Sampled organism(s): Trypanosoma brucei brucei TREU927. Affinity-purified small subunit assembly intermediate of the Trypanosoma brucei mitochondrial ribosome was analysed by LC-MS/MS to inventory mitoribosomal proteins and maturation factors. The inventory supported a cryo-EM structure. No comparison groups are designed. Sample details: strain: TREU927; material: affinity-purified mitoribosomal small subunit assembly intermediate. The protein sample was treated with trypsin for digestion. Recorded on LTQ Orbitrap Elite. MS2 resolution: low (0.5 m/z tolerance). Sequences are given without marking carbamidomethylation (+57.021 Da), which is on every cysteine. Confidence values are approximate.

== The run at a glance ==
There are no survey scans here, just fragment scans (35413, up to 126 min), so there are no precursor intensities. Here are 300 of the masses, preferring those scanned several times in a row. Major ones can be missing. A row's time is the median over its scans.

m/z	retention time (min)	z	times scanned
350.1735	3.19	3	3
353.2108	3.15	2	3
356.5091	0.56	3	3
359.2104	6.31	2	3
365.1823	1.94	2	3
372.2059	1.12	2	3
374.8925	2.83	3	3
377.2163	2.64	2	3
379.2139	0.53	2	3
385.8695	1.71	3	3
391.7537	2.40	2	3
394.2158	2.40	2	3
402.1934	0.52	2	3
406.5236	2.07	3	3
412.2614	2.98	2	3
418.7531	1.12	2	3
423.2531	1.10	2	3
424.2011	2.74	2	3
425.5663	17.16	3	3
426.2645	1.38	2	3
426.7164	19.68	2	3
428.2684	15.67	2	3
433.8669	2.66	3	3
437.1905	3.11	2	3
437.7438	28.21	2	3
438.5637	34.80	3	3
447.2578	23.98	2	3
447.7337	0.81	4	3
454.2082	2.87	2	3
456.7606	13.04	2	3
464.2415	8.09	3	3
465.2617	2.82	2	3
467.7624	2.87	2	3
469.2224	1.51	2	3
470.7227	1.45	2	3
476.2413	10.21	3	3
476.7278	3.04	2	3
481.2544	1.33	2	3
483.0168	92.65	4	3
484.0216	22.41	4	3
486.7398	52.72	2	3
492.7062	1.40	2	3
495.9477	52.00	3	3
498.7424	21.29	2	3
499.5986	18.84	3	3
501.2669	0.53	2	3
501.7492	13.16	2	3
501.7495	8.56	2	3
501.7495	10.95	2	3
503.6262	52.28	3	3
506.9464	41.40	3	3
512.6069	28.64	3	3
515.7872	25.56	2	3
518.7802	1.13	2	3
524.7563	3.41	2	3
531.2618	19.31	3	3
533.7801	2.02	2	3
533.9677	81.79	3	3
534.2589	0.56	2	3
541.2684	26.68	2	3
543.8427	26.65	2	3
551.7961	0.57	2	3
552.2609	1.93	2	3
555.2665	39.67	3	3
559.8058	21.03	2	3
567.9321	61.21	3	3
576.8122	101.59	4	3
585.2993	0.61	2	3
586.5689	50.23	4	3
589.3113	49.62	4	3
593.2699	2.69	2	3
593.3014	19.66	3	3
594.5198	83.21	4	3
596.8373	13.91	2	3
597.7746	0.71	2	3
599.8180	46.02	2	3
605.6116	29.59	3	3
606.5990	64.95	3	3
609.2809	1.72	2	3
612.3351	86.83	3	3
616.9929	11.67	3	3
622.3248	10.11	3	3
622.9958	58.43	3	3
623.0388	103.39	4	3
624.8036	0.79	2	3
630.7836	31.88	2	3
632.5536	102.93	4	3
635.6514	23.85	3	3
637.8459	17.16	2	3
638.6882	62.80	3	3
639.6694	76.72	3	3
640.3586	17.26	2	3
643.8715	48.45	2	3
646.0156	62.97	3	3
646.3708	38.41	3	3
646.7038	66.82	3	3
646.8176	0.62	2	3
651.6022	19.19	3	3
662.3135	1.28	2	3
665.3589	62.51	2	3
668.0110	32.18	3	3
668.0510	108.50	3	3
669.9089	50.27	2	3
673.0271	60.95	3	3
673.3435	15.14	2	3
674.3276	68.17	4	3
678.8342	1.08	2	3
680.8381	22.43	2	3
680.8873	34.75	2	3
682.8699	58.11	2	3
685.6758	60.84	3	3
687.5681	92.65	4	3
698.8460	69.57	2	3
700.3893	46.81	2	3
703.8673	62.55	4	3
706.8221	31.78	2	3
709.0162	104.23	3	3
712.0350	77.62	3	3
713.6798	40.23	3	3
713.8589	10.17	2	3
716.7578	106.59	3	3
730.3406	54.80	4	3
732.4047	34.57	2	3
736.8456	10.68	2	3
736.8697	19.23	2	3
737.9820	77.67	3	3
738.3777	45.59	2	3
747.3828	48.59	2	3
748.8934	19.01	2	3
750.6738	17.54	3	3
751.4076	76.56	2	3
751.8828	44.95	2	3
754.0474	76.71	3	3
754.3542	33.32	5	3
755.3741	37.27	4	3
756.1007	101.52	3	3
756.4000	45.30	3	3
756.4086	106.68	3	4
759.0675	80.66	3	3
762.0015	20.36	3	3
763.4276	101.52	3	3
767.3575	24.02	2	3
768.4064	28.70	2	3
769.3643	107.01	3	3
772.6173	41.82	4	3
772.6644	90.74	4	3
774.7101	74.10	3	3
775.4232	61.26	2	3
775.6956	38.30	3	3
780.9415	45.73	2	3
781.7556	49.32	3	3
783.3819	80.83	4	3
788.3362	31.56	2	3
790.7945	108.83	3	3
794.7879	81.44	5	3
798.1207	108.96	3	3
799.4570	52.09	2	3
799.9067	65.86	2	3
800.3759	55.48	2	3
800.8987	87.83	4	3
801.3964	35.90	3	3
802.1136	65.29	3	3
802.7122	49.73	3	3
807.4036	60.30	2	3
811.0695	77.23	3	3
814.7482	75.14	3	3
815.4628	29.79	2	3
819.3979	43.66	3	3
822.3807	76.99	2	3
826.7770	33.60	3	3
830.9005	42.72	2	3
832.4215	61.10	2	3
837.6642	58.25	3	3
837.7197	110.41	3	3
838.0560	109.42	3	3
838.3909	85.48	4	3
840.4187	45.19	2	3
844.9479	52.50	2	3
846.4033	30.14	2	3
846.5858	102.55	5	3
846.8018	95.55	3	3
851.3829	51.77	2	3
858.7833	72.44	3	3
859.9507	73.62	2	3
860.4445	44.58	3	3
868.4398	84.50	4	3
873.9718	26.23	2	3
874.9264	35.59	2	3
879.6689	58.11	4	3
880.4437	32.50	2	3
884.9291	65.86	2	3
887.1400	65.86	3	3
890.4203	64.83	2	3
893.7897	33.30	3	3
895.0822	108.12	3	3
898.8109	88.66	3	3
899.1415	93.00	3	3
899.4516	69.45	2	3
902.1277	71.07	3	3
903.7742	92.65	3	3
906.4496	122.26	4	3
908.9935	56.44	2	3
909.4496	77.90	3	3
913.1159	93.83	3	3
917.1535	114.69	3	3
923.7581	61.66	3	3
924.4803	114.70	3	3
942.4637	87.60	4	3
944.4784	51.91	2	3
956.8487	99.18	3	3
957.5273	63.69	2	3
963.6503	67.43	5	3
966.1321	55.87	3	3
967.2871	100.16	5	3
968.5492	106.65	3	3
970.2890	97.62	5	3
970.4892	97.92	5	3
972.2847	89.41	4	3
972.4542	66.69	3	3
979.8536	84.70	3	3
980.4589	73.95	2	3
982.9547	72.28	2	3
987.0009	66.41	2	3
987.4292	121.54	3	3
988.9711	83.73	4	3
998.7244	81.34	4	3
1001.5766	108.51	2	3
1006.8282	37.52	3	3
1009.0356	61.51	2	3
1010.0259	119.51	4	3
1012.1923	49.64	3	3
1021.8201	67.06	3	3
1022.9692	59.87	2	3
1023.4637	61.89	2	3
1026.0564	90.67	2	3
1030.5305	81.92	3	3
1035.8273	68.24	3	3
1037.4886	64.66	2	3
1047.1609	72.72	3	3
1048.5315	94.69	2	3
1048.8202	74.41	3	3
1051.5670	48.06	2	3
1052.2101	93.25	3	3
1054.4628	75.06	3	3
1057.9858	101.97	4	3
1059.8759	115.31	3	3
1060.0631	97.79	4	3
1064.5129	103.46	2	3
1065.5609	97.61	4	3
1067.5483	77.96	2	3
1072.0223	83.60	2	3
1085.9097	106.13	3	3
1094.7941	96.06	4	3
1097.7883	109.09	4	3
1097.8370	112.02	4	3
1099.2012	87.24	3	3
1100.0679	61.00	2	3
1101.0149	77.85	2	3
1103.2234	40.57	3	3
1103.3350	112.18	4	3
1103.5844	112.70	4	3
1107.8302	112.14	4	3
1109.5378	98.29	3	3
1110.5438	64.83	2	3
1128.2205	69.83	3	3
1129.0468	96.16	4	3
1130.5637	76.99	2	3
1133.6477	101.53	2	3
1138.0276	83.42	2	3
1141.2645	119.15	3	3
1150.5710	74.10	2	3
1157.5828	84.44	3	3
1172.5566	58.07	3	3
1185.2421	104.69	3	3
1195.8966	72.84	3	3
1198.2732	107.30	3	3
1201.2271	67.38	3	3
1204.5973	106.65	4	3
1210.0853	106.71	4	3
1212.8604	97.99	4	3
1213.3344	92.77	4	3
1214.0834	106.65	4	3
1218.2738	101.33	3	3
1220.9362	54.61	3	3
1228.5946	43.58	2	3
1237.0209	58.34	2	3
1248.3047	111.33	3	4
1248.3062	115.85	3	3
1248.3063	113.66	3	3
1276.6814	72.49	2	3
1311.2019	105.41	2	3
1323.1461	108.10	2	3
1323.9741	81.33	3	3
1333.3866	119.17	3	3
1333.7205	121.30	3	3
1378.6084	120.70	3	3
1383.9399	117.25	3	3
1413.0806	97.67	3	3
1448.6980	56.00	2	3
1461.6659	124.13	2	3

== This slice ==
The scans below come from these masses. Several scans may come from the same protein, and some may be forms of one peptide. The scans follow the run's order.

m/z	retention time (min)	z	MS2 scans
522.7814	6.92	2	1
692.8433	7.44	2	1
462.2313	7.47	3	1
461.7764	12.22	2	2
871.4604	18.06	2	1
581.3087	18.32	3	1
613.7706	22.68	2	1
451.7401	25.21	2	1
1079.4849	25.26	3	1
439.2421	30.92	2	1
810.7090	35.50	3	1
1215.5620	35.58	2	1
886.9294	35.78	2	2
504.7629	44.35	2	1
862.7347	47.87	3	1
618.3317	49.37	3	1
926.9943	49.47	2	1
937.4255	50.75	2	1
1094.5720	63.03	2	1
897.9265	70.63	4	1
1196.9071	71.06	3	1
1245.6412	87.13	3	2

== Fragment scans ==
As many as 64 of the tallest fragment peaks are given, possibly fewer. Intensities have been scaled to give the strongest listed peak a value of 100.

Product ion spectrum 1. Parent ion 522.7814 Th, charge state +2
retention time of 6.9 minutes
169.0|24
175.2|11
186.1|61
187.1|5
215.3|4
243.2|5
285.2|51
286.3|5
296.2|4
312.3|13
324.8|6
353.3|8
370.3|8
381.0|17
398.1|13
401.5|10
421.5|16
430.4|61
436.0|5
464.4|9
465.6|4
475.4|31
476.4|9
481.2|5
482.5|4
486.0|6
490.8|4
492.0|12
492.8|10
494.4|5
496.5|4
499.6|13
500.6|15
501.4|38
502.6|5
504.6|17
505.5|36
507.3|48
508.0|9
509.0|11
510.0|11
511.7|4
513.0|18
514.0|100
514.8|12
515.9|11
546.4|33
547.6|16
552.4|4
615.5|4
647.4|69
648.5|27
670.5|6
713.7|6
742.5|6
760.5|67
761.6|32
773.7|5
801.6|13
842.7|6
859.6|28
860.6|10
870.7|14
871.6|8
Peak identities:
175.2 → y1
186.1 → b2
285.2 → b3
312.3 → y2
370.3 → a4
381.0 → y6++
430.4 → y7++
475.4 → y3
476.4 → y3 13C
482.5 → b5-NH3
494.4 → y8++
514.0 → prec-H2O++
546.4 → y4
547.6 → y4 13C
552.4 → b6-H2O
647.4 → y5
648.5 → y5 13C
742.5 → y6-H2O
760.5 → y6
761.6 → y6 13C
859.6 → y7
860.6 → y7 13C
870.7 → b8
871.6 → b8 13C
Putative peptide: GQVLTAYHR (very strong)
Protein: Treble clef zinc finger domain-containing protein (TB927.1.1730, Q4GZ46)

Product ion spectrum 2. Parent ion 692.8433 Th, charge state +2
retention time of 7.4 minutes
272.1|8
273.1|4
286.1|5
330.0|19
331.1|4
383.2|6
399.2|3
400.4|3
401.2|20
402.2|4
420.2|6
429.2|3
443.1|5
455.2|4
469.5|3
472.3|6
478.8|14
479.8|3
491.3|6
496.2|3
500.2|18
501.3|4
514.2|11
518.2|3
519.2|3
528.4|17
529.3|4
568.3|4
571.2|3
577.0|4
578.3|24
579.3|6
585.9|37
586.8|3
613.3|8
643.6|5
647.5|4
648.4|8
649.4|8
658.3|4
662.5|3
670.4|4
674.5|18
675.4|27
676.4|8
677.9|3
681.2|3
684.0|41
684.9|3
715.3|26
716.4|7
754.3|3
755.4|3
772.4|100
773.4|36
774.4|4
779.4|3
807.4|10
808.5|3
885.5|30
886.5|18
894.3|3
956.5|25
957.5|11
Peak identities:
330.0 → b3
401.2 → a4
420.2 → y4
429.2 → b4
472.3 → a5
478.8 → y10++
491.3 → y5
500.2 → b5
501.3 → b5 13C
528.4 → y11++
578.3 → y6
579.3 → y6 13C
585.9 → y12++
613.3 → b6
670.4 → b7
684.0 → prec-H2O++
715.3 → y7
716.4 → y7 13C
754.3 → y8-H2O
755.4 → y8-NH3
772.4 → y8
773.4 → y8 13C
779.4 → a8
807.4 → b8
808.5 → b8 13C
885.5 → y9
886.5 → y9 13C
894.3 → b9
956.5 → y10
957.5 → y10 13C
Putative peptide: VDDVAIGHSASSAR (very strong)
Protein: Treble clef zinc finger domain-containing protein (TB927.1.1730, Q4GZ46)

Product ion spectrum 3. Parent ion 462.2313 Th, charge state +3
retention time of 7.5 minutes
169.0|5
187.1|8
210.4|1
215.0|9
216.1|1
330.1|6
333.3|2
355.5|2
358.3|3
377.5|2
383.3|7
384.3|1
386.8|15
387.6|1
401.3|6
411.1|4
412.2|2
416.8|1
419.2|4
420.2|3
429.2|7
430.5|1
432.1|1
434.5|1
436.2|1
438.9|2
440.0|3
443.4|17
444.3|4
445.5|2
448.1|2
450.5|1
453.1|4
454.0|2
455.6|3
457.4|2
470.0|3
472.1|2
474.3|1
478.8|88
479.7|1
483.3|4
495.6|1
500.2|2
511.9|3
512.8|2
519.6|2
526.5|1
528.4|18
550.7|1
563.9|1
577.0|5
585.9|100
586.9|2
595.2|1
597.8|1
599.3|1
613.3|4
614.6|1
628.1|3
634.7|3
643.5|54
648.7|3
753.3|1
Same neutral mass as scan 2, in a different charge state and at about the same time. Shared peaks include scan 2's b3, b4, b5, b6, y10++, y11++ and y12++.
Peak identities:
187.1 → a2
215.0 → b2
330.1 → b3
333.3 → y3
358.3 → y7++
386.8 → y8++
411.1 → b4-H2O
412.2 → b4-H2O 13C
429.2 → b4
443.4 → y9++
478.8 → y10++
500.2 → b5
528.4 → y11++
585.9 → y12++
613.3 → b6
643.5 → y13++
Putative peptide: VDDVAIGHSASSAR (very strong)
Protein: Treble clef zinc finger domain-containing protein (TB927.1.1730, Q4GZ46)

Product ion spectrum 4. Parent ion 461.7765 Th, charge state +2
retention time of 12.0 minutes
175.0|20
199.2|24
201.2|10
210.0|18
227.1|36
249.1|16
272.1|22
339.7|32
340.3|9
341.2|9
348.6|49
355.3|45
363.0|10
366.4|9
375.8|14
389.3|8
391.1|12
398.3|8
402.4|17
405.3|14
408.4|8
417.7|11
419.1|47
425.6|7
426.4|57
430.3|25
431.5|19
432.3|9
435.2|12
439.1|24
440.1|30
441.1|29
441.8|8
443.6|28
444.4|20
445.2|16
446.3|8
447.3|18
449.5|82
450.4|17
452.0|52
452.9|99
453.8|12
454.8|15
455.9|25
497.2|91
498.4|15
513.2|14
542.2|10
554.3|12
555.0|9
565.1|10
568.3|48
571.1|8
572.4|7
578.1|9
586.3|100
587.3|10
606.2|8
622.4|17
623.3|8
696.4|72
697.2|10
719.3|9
Peak identities:
175.0 → y1
199.2 → a2
227.1 → b2
249.1 → y5++
272.1 → y2
348.6 → y7++
355.3 → b3
405.3 → y8++
408.4 → b4-H2O
426.4 → b4
452.9 → prec-H2O++
497.2 → y5
498.4 → y5 13C
568.3 → y6
696.4 → y7
697.2 → y7 13C
Putative peptide: IIQAPGAPR (very strong)
Protein: Treble clef zinc finger domain-containing protein (TB927.1.1730, Q4GZ46)

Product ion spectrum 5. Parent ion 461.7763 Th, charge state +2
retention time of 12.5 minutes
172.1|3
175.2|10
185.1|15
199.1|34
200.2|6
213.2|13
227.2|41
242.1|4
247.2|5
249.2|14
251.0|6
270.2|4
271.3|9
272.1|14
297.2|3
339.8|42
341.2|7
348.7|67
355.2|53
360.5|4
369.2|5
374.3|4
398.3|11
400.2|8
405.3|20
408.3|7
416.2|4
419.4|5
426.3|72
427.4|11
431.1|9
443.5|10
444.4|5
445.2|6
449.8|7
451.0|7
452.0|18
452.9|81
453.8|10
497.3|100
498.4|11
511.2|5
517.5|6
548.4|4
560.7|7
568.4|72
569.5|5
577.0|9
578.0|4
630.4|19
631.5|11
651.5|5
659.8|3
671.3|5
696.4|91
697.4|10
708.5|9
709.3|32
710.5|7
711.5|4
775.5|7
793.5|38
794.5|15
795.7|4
The same precursor as scan 4 and at about the same time. The peaks in common include scan 4's y1, y2, y5, y5++, y6, y7, y7++ and y8++.
Peak identities:
175.2 → y1
199.1 → a2
227.2 → b2
249.2 → y5++
272.1 → y2
348.7 → y7++
355.2 → b3
398.3 → a4
400.2 → y4
405.3 → y8++
408.3 → b4-H2O
426.3 → b4
427.4 → b4 13C
452.9 → prec-H2O++
497.3 → y5
498.4 → y5 13C
568.4 → y6
569.5 → y6 13C
651.5 → b7
696.4 → y7
697.4 → y7 13C
Putative peptide: IIQAPGAPR (very strong)
Protein: Treble clef zinc finger domain-containing protein (TB927.1.1730, Q4GZ46)

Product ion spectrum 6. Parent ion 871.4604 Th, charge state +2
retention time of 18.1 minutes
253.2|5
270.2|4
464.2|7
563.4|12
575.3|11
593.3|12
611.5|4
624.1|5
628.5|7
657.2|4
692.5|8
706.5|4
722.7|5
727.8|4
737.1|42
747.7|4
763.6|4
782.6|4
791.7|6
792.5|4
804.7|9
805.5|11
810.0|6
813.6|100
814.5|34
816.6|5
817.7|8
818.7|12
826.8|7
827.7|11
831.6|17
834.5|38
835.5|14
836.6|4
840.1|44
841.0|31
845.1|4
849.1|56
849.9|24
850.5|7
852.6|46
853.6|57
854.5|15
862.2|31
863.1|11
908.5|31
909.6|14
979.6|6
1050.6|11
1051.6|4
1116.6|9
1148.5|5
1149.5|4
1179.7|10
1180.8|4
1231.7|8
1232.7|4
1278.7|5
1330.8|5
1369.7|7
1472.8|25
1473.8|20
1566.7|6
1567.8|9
Peak identities:
253.2 → b2-NH3
270.2 → b2
464.2 → b4
563.4 → b5
692.5 → b6
737.1 → y14++
816.6 → y8-H2O
834.5 → y8
835.5 → y8 13C
862.2 → prec-H2O++
908.5 → b8
909.6 → b8 13C
1050.6 → y10
1051.6 → y10 13C
1179.7 → y11
1180.8 → y11 13C
1278.7 → y12
1369.7 → b13
1472.8 → y14
1473.8 → y14 13C
1567.8 → b15
Putative peptide: LRPPVETDSGSTEVVR (very strong)
Protein: Treble clef zinc finger domain-containing protein (TB927.1.1730, Q4GZ46)

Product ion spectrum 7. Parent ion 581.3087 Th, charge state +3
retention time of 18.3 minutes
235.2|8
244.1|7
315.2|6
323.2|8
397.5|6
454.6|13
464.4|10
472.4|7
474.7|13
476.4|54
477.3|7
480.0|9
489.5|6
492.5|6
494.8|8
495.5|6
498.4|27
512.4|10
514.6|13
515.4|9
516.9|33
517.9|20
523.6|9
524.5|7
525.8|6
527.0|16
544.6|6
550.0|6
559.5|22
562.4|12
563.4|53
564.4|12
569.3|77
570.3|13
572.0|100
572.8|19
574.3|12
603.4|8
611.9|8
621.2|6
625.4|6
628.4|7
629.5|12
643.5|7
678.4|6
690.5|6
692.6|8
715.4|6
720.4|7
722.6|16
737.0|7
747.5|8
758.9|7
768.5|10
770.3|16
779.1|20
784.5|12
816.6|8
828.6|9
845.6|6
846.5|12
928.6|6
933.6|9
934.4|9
The same neutral mass as scan 6, at another charge and at about the same time. Shared peaks include scan 6's b4, b5, b6 and y14++.
Peak identities:
454.6 → b8++
464.4 → b4
498.4 → b9++
516.9 → y10-H2O++
525.8 → y10++
527.0 → b10++
563.4 → b5
564.4 → b5 13C
603.4 → y5
611.9 → b12-H2O++
690.5 → y6
692.6 → b6
737.0 → y14++
747.5 → y7
784.5 → b15++
Putative peptide: LRPPVETDSGSTEVVR (very strong)
Protein: Treble clef zinc finger domain-containing protein (TB927.1.1730, Q4GZ46)

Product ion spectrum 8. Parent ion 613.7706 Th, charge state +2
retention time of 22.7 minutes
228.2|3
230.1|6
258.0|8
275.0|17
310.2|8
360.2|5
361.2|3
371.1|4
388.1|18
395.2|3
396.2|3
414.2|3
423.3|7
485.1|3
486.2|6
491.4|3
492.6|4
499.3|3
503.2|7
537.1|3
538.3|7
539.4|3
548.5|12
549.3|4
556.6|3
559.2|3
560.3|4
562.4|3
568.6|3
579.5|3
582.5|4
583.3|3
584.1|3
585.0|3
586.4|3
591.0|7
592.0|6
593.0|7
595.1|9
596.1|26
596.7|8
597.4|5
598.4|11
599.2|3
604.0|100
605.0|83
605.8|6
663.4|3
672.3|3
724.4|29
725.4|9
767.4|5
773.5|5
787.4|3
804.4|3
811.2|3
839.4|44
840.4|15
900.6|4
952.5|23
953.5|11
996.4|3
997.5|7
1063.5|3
Peak identities:
258.0 → b2-NH3
275.0 → b2
310.2 → y2
360.2 → a3
371.1 → b3-NH3
388.1 → b3
423.3 → y3
486.2 → b4-NH3
503.2 → b4
538.3 → y4
539.4 → y4 13C
560.3 → b5
672.3 → b6-NH3
724.4 → y6
725.4 → y6 13C
804.4 → b7
839.4 → y7
840.4 → y7 13C
952.5 → y8
953.5 → y8 13C
1063.5 → b9-NH3
Putative peptide: CNLDGEDLYK (very strong)
Protein: Treble clef zinc finger domain-containing protein (TB927.1.1730, Q4GZ46)

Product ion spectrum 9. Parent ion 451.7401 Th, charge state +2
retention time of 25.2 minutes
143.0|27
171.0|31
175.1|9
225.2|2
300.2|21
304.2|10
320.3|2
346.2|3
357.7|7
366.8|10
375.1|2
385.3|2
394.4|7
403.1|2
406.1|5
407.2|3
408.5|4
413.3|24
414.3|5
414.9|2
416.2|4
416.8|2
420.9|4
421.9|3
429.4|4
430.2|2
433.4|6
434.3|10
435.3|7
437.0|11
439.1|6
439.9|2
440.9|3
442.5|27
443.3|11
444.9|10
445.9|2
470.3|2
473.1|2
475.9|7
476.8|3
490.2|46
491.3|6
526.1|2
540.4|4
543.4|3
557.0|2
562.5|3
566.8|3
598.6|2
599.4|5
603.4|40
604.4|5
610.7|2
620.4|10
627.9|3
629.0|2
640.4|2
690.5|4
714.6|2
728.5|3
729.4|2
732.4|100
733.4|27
Peak identities:
143.0 → a2
171.0 → b2
175.1 → y1
300.2 → b3
304.2 → y2
366.8 → y5++
413.3 → b4
414.3 → b4 13C
442.5 → prec-H2O++
490.2 → y3
491.3 → y3 13C
599.4 → b5
603.4 → y4
604.4 → y4 13C
728.5 → b6
732.4 → y5
733.4 → y5 13C
Putative peptide: AVELWER (very strong)
Protein: Treble clef zinc finger domain-containing protein (TB927.1.1730, Q4GZ46)

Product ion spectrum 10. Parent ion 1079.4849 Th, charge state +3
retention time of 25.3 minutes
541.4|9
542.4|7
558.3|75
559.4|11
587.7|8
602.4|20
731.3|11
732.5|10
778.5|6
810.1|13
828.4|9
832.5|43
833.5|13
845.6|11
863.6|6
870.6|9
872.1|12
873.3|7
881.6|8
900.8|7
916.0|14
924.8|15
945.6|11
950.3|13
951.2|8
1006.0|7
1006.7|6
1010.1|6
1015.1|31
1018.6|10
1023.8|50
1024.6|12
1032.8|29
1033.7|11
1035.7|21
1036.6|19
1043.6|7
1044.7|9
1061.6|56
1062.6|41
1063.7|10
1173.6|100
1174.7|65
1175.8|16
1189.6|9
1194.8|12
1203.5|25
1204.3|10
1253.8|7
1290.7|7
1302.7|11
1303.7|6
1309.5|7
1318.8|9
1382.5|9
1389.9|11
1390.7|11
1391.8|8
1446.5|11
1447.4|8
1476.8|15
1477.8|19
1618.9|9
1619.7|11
Peak identities:
587.7 → y11++
602.4 → y6
731.3 → y7
810.1 → y16++ or b16++
832.5 → y8
833.5 → y8 13C
845.6 → b17++
872.1 → b18-H2O++
924.8 → b19++
945.6 → y9
1032.8 → b21++
1173.6 → y11
1174.7 → y11 13C
1189.6 → b12
1203.5 → b24++
1253.8 → b25++
1290.7 → b13
1302.7 → y12
1303.7 → y12 13C
1382.5 → b28++
1389.9 → y13
1390.7 → y13 13C
1446.5 → b29++
1476.8 → y14
1618.9 → y16 or b16
Putative peptide: NNSSSSSEHTSATTNIAASSEPMITEGAQGNR (very strong)
Protein: Treble clef zinc finger domain-containing protein (TB927.1.1730, Q4GZ46)

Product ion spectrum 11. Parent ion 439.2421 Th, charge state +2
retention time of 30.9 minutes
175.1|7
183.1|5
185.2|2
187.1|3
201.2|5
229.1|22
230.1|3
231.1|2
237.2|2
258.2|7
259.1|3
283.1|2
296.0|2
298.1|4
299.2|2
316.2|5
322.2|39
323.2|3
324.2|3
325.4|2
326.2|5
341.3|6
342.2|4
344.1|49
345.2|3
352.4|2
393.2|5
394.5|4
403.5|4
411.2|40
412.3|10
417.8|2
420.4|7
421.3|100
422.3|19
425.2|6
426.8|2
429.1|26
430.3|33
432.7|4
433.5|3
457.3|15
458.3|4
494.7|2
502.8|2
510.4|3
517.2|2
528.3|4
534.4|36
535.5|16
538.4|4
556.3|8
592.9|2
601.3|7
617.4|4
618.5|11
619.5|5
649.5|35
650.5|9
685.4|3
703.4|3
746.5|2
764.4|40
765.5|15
Peak identities:
175.1 → y1
201.2 → a2
229.1 → b2
316.2 → a3
322.2 → y2
326.2 → b3-H2O
344.1 → b3
421.3 → y3
422.3 → y3 13C
430.3 → prec-H2O++
457.3 → b4
458.3 → b4 13C
534.4 → y4
535.5 → y4 13C
556.3 → b5
649.5 → y5
650.5 → y5 13C
685.4 → b6-H2O
703.4 → b6
746.5 → y6-H2O
764.4 → y6
765.5 → y6 13C
Putative peptide: LDDIVFR (very strong)
Protein: Treble clef zinc finger domain-containing protein (TB927.1.1730, Q4GZ46)

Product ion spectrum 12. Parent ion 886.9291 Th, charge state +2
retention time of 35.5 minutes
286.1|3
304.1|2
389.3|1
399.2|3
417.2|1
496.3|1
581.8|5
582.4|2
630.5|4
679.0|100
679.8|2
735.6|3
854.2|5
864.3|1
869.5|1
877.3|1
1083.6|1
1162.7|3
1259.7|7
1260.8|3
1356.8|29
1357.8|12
Peak identities:
286.1 → b3-H2O
399.2 → b4-H2O
417.2 → b4
496.3 → b5-H2O
581.8 → y10++
630.5 → y11++
679.0 → y12++
735.6 → y13++
1162.7 → y10
1259.7 → y11
1260.8 → y11 13C
1356.8 → y12
1357.8 → y12 13C
Putative peptide: MATLPPPPEEYGSEVR (strong)
Protein: Treble clef zinc finger domain-containing protein (TB927.1.1730, Q4GZ46)

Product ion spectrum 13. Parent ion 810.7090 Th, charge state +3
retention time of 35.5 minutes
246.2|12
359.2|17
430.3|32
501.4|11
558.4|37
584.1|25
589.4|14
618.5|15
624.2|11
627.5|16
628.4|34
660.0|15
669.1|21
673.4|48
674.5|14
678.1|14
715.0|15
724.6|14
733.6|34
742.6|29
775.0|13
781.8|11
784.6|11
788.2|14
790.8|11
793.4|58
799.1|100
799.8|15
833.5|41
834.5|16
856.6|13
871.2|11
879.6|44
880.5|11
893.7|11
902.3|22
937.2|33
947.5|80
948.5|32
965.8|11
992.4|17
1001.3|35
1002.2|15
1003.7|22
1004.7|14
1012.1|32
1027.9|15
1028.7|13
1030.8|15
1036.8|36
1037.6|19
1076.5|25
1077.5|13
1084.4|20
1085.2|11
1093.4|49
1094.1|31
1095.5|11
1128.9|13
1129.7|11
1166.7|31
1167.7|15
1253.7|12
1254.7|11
Peak identities:
246.2 → y2
359.2 → y3
430.3 → y4
501.4 → y5
558.4 → y6
584.1 → b10++
589.4 → y11++
618.5 → b11-H2O++
627.5 → b11++
628.4 → b6
669.1 → b12-H2O++
673.4 → y7
674.5 → y7 13C
678.1 → b12++
733.6 → b13-H2O++
742.6 → b13++
788.2 → y14++
833.5 → y8
834.5 → y8 13C
856.6 → b8
879.6 → b15++
937.2 → b16++
947.5 → y9
948.5 → y9 13C
965.8 → b17++
1001.3 → b18++
1003.7 → b9
1004.7 → b9 13C
1030.8 → y18++
1036.8 → b19++
1076.5 → y10
1077.5 → y10 13C
1093.4 → b20++
1128.9 → b21++
1166.7 → b10
1167.7 → b10 13C
1253.7 → b11
1254.7 → b11 13C
Putative peptide: AGLETRPMFYSTENCDGAAIAR (very strong)
Protein: Treble clef zinc finger domain-containing protein (TB927.1.1730, Q4GZ46)

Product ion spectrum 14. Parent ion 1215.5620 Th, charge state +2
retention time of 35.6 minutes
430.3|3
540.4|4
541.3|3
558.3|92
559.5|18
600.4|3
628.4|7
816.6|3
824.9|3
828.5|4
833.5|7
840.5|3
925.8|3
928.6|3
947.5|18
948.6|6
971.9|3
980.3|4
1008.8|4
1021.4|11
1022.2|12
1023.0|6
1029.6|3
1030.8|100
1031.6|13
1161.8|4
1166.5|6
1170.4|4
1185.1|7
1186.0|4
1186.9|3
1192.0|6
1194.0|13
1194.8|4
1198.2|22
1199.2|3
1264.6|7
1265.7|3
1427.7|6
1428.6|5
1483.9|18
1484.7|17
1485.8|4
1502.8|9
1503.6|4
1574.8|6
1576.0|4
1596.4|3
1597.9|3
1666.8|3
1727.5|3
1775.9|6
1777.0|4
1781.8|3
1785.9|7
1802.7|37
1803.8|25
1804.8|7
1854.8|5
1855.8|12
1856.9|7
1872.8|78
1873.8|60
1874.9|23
Same neutral mass as scan 13, in a different charge state and at about the same time. The peaks in common include scan 13's b6, y4, y6, y8, y9 and y18++.
Peak identities:
430.3 → y4
540.4 → y6-H2O
558.3 → y6
559.5 → y6 13C
600.4 → a6
628.4 → b6
828.5 → a8
833.5 → y8
947.5 → y9
948.6 → y9 13C
1030.8 → y18++
1264.6 → y12
1265.7 → y12 13C
1427.7 → y13
1428.6 → y13 13C
1483.9 → b13
1484.7 → b13 13C
1574.8 → y14
1597.9 → b14
1785.9 → y16-NH3
1802.7 → y16
1803.8 → y16 13C
1854.8 → b16-H2O
1855.8 → b16-NH3
1856.9 → b16-NH3 13C
1872.8 → b16
1873.8 → b16 13C
Putative peptide: AGLETRPMFYSTENCDGAAIAR (strong)
Protein: Treble clef zinc finger domain-containing protein (TB927.1.1730, Q4GZ46)

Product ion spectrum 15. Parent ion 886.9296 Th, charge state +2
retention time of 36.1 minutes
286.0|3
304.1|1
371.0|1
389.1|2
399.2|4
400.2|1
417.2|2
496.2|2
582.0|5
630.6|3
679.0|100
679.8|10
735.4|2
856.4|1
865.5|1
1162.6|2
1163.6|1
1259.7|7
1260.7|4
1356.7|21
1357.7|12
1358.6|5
The same precursor as scan 12. Shared peaks include scan 12's y10, y10++, y11, y11++, y12, y12++ and y13++.
Peak identities:
286.0 → b3-H2O
399.2 → b4-H2O
400.2 → b4-H2O 13C
582.0 → y10++
630.6 → y11++
679.0 → y12++
735.4 → y13++
1162.6 → y10
1163.6 → y10 13C
1259.7 → y11
1260.7 → y11 13C
1356.7 → y12
1357.7 → y12 13C
Putative peptide: MATLPPPPEEYGSEVR (strong)
Protein: Treble clef zinc finger domain-containing protein (TB927.1.1730, Q4GZ46)

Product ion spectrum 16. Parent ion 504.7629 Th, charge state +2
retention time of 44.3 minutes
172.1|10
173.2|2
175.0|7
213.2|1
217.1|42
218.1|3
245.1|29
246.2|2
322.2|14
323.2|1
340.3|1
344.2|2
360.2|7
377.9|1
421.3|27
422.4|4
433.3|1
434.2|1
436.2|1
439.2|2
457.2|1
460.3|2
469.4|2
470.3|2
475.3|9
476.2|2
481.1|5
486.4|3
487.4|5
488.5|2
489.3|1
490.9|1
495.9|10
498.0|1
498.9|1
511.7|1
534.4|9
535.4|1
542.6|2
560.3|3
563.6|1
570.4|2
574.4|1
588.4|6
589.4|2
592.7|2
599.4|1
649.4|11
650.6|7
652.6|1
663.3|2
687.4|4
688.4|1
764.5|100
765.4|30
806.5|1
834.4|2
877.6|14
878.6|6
Relative to scan 11, this peptide measures about 131.04 Da heavier. The peaks in common include that scan's y1, y2, y3, y4, y5 and y6. Shifted by that mass: that scan's b2 to 360.2 (b3 here), b3 to 475.3 (b4 here), b4 to 588.4 (b5 here), b5 to 687.4 (b6 here).
Peak identities:
175.0 → y1
217.1 → a2
245.1 → b2
322.2 → y2
360.2 → b3
421.3 → y3
422.4 → y3 13C
475.3 → b4
476.2 → b4 13C
495.9 → prec-H2O++
534.4 → y4
535.4 → y4 13C
560.3 → a5
588.4 → b5
589.4 → b5 13C
649.4 → y5
687.4 → b6
688.4 → b6 13C
764.5 → y6
765.4 → y6 13C
877.6 → y7
878.6 → y7 13C
Putative peptide: MLDDIVFR (very strong)
Protein: Treble clef zinc finger domain-containing protein (TB927.1.1730, Q4GZ46)

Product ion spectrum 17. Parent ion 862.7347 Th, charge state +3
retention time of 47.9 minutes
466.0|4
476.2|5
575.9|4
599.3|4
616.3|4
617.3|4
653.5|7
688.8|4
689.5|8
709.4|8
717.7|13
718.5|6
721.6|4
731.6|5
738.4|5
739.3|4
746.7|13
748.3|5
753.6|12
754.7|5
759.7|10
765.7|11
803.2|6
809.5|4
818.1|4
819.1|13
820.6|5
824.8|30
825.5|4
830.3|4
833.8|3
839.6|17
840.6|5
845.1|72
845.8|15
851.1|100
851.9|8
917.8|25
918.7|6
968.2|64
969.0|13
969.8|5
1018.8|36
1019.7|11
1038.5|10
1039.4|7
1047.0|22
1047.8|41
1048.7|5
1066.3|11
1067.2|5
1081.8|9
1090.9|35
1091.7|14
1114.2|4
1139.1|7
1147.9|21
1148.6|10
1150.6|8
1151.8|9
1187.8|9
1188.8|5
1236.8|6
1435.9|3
Peak identities:
476.2 → b4-H2O
653.5 → y11++
731.6 → y6
746.7 → y13++
765.7 → y21+++
803.2 → y14++
917.8 → y16++
968.2 → y17++
1018.8 → y18++
1047.0 → y19++
1090.9 → y20++
1147.9 → y21++
Putative peptide: EYNSGTTDNIDALFDAKGEELQR (very strong)
Protein: Treble clef zinc finger domain-containing protein (TB927.1.1730, Q4GZ46)

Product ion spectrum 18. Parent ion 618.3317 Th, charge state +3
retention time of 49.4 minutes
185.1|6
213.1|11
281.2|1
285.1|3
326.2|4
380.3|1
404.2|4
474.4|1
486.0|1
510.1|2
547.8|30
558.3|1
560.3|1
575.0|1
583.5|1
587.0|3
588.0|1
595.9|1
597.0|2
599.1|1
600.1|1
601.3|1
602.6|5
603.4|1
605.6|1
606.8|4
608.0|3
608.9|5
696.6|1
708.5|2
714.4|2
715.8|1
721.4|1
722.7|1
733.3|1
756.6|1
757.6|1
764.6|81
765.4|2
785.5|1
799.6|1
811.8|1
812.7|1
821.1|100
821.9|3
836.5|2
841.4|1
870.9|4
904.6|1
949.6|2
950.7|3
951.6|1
Peak identities:
185.1 → a2
213.1 → b2
326.2 → b3
547.8 → y15+++
764.6 → y14++
821.1 → y15++
870.9 → y16++
Putative peptide: LVLPDNVAFVSAVDHEK (strong)
Protein: Treble clef zinc finger domain-containing protein (TB927.1.1730, Q4GZ46)

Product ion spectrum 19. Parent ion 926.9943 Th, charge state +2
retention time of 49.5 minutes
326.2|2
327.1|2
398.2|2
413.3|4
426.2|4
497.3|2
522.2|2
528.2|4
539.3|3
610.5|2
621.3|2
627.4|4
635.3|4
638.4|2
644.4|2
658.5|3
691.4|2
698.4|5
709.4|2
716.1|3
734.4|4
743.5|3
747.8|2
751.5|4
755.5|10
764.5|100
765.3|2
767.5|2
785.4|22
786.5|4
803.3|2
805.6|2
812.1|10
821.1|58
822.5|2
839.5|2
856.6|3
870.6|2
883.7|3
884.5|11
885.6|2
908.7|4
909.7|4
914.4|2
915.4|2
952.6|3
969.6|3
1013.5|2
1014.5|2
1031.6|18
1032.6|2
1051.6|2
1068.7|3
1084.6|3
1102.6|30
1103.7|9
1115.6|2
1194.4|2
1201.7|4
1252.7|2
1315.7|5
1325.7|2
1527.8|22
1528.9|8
The same neutral mass as scan 18, in a different charge state and at about the same time. The peaks in common include scan 18's b3, y14++, y15++ and y16++.
Peak identities:
326.2 → b3
413.3 → y3
528.2 → y4
627.4 → y5
635.3 → b6-NH3
658.5 → y12++
698.4 → y6
716.1 → y13++
734.4 → b7-NH3
751.5 → b7
755.5 → y14-H2O++
764.5 → y14++
785.4 → y7
786.5 → y7 13C
812.1 → y15-H2O++
821.1 → y15++
822.5 → b8
870.6 → y16++
884.5 → y8
885.6 → y8 13C
952.6 → b9-NH3
969.6 → b9
1013.5 → y9-H2O
1031.6 → y9
1032.6 → y9 13C
1051.6 → b10-NH3
1068.7 → b10
1084.6 → y10-H2O
1102.6 → y10
1103.7 → y10 13C
1201.7 → y11
1315.7 → y12
1527.8 → y14
1528.9 → y14 13C
Putative peptide: LVLPDNVAFVSAVDHEK (very strong)
Protein: Treble clef zinc finger domain-containing protein (TB927.1.1730, Q4GZ46)

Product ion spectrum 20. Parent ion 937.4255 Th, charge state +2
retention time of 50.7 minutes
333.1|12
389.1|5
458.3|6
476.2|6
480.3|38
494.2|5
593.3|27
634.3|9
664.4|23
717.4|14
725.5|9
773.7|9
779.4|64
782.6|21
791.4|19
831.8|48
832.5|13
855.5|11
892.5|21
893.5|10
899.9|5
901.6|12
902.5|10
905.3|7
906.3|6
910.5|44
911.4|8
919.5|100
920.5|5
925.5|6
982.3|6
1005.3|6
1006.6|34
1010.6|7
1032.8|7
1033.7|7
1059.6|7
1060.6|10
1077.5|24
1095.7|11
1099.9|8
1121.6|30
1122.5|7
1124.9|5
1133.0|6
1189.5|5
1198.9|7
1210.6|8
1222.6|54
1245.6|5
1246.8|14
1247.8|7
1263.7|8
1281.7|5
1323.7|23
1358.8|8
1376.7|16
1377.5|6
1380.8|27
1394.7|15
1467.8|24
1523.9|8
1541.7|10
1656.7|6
Peak identities:
333.1 → y3
389.1 → b3-H2O
476.2 → b4-H2O
480.3 → y4
494.2 → b4
593.3 → y5
634.3 → b6-H2O
664.4 → y6
779.4 → y7
782.6 → y15-H2O++
791.4 → y15++
892.5 → y8
893.5 → y8 13C
982.3 → b9
1006.6 → y9
1077.5 → b10-H2O
1121.6 → y10
1122.5 → y10 13C
1210.6 → b11
1222.6 → y11
1263.7 → b12-H2O
1281.7 → b12
1323.7 → y12
1376.7 → b13-H2O
1377.5 → b13-H2O 13C
1380.8 → y13
1394.7 → b13
1467.8 → y14
1541.7 → b14
1656.7 → b15
Putative peptide: EYNSGTTDNIDALFDAK (very strong)
Protein: Treble clef zinc finger domain-containing protein (TB927.1.1730, Q4GZ46)

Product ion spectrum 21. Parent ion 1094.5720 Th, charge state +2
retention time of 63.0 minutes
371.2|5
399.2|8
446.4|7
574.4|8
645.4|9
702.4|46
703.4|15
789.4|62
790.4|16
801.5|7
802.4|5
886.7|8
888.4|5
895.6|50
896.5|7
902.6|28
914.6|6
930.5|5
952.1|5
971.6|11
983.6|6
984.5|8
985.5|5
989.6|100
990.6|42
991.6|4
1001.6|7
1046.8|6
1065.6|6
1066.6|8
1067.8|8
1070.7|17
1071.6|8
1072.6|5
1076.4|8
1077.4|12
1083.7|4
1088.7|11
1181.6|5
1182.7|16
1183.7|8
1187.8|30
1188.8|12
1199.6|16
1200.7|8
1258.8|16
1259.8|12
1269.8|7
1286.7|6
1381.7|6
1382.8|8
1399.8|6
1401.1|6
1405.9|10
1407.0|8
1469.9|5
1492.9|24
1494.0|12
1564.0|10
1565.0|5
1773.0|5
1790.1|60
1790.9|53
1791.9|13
Peak identities:
371.2 → a4
399.2 → b4
446.4 → y4
574.4 → y5
645.4 → y6
702.4 → y7
703.4 → y7 13C
789.4 → y8
790.4 → y8 13C
895.6 → y18++
902.6 → y9
930.5 → b9
952.1 → y19++
971.6 → y10-H2O or y20-H2O++
983.6 → b10-H2O
984.5 → b10-NH3
985.5 → b10-NH3 13C
989.6 → y10
990.6 → y10 13C
1001.6 → b10
1070.7 → y11-H2O
1071.6 → y11-H2O 13C
1083.7 → b11-NH3
1088.7 → y11
1181.6 → b12-H2O
1182.7 → b12-NH3
1183.7 → b12-NH3 13C
1187.8 → y12
1188.8 → y12 13C
1199.6 → b12
1200.7 → b12 13C
1258.8 → y13
1259.8 → y13 13C
1269.8 → b13-NH3
1286.7 → b13
1381.7 → b14-H2O
1382.8 → b14-NH3
1399.8 → b14
1405.9 → y14
1407.0 → y14 13C
1469.9 → b15-NH3
1492.9 → y15
1494.0 → y15 13C
1564.0 → y16
1565.0 → y16 13C
1773.0 → y18-NH3
1790.1 → y18
1790.9 → y18 13C
Putative peptide: NNGLPEASFAVVSLSGAQSLAR (very strong)
Protein: Treble clef zinc finger domain-containing protein (TB927.1.1730, Q4GZ46)

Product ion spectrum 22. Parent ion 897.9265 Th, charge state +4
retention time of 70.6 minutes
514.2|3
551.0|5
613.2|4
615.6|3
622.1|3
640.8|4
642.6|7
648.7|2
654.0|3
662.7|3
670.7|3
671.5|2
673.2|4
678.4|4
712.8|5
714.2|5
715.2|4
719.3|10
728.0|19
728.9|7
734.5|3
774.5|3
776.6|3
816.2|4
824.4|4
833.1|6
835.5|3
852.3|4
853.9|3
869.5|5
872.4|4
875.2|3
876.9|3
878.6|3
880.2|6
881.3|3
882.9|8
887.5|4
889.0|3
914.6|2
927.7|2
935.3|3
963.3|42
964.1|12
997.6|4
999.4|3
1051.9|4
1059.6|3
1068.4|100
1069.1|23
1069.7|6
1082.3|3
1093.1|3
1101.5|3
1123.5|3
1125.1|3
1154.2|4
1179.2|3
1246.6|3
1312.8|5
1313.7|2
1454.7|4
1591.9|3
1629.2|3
Peak identities:
728.0 → b13++
833.1 → b15++
963.3 → y16++
1068.4 → y18++
1312.8 → y10
1313.7 → y10 13C
1454.7 → b13
Putative peptide: VCTAHDGNENDQLPIPSAIEDPDWLQHFTLR (strong)
Protein: Treble clef zinc finger domain-containing protein (TB927.1.1730, Q4GZ46)

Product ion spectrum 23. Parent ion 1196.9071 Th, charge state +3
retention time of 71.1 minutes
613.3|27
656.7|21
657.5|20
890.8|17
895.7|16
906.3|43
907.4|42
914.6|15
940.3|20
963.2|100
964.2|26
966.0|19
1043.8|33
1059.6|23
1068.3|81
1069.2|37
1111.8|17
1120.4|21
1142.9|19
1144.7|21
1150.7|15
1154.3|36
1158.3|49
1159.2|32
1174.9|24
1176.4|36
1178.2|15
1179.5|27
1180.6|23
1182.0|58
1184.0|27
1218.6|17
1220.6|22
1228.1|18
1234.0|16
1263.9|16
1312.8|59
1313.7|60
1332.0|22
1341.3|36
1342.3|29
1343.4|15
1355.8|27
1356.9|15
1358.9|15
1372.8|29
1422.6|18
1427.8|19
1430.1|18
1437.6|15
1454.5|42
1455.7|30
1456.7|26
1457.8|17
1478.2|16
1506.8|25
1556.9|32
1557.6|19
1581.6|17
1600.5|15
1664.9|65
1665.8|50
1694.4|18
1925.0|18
The same neutral mass as scan 22, at another charge and at about the same time. Shared peaks include that scan's b13, y10, y16++ and y18++.
Peak identities:
914.6 → y7 or y15++
963.2 → y16++
1068.3 → y18++
1312.8 → y10
1358.9 → y23-H2O++
1427.8 → y11
1437.6 → b13-NH3
1454.5 → b13
1455.7 → b13 13C
1556.9 → y12
1664.9 → b15
1665.8 → b15 13C
1925.0 → y16
Putative peptide: VCTAHDGNENDQLPIPSAIEDPDWLQHFTLR (strong)
Protein: Treble clef zinc finger domain-containing protein (TB927.1.1730, Q4GZ46)

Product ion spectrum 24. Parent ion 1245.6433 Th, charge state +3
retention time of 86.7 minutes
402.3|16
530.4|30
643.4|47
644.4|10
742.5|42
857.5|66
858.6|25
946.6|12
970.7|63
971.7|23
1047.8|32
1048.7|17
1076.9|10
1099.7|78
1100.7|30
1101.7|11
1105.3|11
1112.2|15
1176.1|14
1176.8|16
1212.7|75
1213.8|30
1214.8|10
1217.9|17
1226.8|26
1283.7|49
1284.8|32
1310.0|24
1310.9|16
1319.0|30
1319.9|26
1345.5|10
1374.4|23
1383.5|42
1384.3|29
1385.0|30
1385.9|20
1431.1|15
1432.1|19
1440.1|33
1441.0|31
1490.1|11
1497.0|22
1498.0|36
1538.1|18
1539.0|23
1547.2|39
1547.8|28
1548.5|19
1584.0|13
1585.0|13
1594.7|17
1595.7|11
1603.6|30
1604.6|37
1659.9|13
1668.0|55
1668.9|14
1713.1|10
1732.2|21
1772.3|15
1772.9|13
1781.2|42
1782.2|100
Peak identities:
402.3 → y3
530.4 → y4
643.4 → y5
644.4 → y5 13C
742.5 → y6
857.5 → y7
858.6 → y7 13C
946.6 → b8
970.7 → y8
971.7 → y8 13C
1047.8 → b9
1048.7 → b9 13C
1076.9 → b18++
1099.7 → y9
1100.7 → y9 13C
1112.2 → b19++
1176.1 → b20++
1212.7 → y10
1213.8 → y10 13C
1217.9 → b21-H2O++
1226.8 → b21++
1283.7 → y11
1284.8 → y11 13C
1319.0 → b23++
1374.4 → b24-H2O++
1383.5 → b24++
1385.0 → y12
1385.9 → y12 13C
1440.1 → b25++
1547.2 → b27++
1584.0 → y14
1585.0 → y14 13C
1603.6 → b28++
1713.1 → y15
1781.2 → b31++
Putative peptide: RPVFAFVETPYSEEEQLEAQTALELDVLQQVR (strong)
Protein: Treble clef zinc finger domain-containing protein (TB927.1.1730, Q4GZ46)

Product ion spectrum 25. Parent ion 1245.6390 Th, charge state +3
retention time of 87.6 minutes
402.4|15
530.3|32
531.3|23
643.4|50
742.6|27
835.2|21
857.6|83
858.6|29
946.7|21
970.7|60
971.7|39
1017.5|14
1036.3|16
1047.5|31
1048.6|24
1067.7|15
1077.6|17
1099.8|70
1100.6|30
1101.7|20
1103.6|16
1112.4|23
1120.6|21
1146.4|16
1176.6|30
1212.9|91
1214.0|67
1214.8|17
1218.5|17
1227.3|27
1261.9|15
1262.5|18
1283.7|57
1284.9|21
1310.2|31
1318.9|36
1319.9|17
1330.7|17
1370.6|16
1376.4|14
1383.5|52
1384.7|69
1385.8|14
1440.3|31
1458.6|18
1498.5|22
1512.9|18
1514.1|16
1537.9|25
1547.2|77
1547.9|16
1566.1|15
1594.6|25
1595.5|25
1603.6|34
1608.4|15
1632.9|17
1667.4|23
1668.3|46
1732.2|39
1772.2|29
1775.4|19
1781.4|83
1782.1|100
Same precursor as scan 24. Shared peaks include scan 24's y5, y6, y7, y8, y9, y10, y11 and y12.
Peak identities:
402.4 → y3
530.3 → y4
643.4 → y5
742.6 → y6
857.6 → y7
858.6 → y7 13C
946.7 → b8 or b16-H2O++
970.7 → y8
971.7 → y8 13C
1047.5 → b9
1048.6 → b9 13C
1067.7 → b18-H2O++
1099.8 → y9
1100.6 → y9 13C
1112.4 → b19++
1212.9 → y10
1214.0 → y10 13C
1262.5 → b22++
1283.7 → y11
1284.9 → y11 13C
1318.9 → b23++
1383.5 → b24++
1384.7 → y12
1385.8 → y12 13C
1512.9 → y13
1537.9 → b27-H2O++
1547.2 → b27++
1603.6 → b28++
1667.4 → b29++
1781.4 → b31++
Putative peptide: RPVFAFVETPYSEEEQLEAQTALELDVLQQVR (very strong)
Protein: Treble clef zinc finger domain-containing protein (TB927.1.1730, Q4GZ46)

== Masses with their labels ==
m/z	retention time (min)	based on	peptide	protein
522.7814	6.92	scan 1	GQVLTAYHR	Treble clef zinc finger domain-containing protein (Q4GZ46)
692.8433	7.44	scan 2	VDDVAIGHSASSAR	Treble clef zinc finger domain-containing protein (Q4GZ46)
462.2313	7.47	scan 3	VDDVAIGHSASSAR	Treble clef zinc finger domain-containing protein (Q4GZ46)
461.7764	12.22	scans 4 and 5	IIQAPGAPR	Treble clef zinc finger domain-containing protein (Q4GZ46)
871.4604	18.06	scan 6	LRPPVETDSGSTEVVR	Treble clef zinc finger domain-containing protein (Q4GZ46)
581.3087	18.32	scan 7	LRPPVETDSGSTEVVR	Treble clef zinc finger domain-containing protein (Q4GZ46)
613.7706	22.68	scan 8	CNLDGEDLYK	Treble clef zinc finger domain-containing protein (Q4GZ46)
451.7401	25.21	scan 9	AVELWER	Treble clef zinc finger domain-containing protein (Q4GZ46)
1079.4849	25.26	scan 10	NNSSSSSEHTSATTNIAASSEPMITEGAQGNR	Treble clef zinc finger domain-containing protein (Q4GZ46)
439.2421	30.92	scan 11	LDDIVFR	Treble clef zinc finger domain-containing protein (Q4GZ46)
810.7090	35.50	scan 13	AGLETRPMFYSTENCDGAAIAR	Treble clef zinc finger domain-containing protein (Q4GZ46)
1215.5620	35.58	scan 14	AGLETRPMFYSTENCDGAAIAR	Treble clef zinc finger domain-containing protein (Q4GZ46)
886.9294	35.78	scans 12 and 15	MATLPPPPEEYGSEVR	Treble clef zinc finger domain-containing protein (Q4GZ46)
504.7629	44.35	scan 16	MLDDIVFR	Treble clef zinc finger domain-containing protein (Q4GZ46)
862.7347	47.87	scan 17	EYNSGTTDNIDALFDAKGEELQR	Treble clef zinc finger domain-containing protein (Q4GZ46)
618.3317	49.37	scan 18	LVLPDNVAFVSAVDHEK	Treble clef zinc finger domain-containing protein (Q4GZ46)
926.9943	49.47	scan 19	LVLPDNVAFVSAVDHEK	Treble clef zinc finger domain-containing protein (Q4GZ46)
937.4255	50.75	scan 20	EYNSGTTDNIDALFDAK	Treble clef zinc finger domain-containing protein (Q4GZ46)
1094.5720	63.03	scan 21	NNGLPEASFAVVSLSGAQSLAR	Treble clef zinc finger domain-containing protein (Q4GZ46)
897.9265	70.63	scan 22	VCTAHDGNENDQLPIPSAIEDPDWLQHFTLR	Treble clef zinc finger domain-containing protein (Q4GZ46)
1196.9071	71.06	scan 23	VCTAHDGNENDQLPIPSAIEDPDWLQHFTLR	Treble clef zinc finger domain-containing protein (Q4GZ46)
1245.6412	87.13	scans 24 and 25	RPVFAFVETPYSEEEQLEAQTALELDVLQQVR	Treble clef zinc finger domain-containing protein (Q4GZ46)

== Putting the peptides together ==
- Scans 1, 2, 3, 4, 5, 6, 7, 8, 9, 10, 11, 12, 13, 14, 15, 16, 17, 18, 19, 20, 21, 22, 23, 24 and 25: 17 peptides of Treble clef zinc finger domain-containing protein (TB927.1.1730, Q4GZ46). These scans cover residues 222-253, 273-329, 335-365, 374-435, 450-465, 519-563, 600-615 and 645-653 of its 693 residues.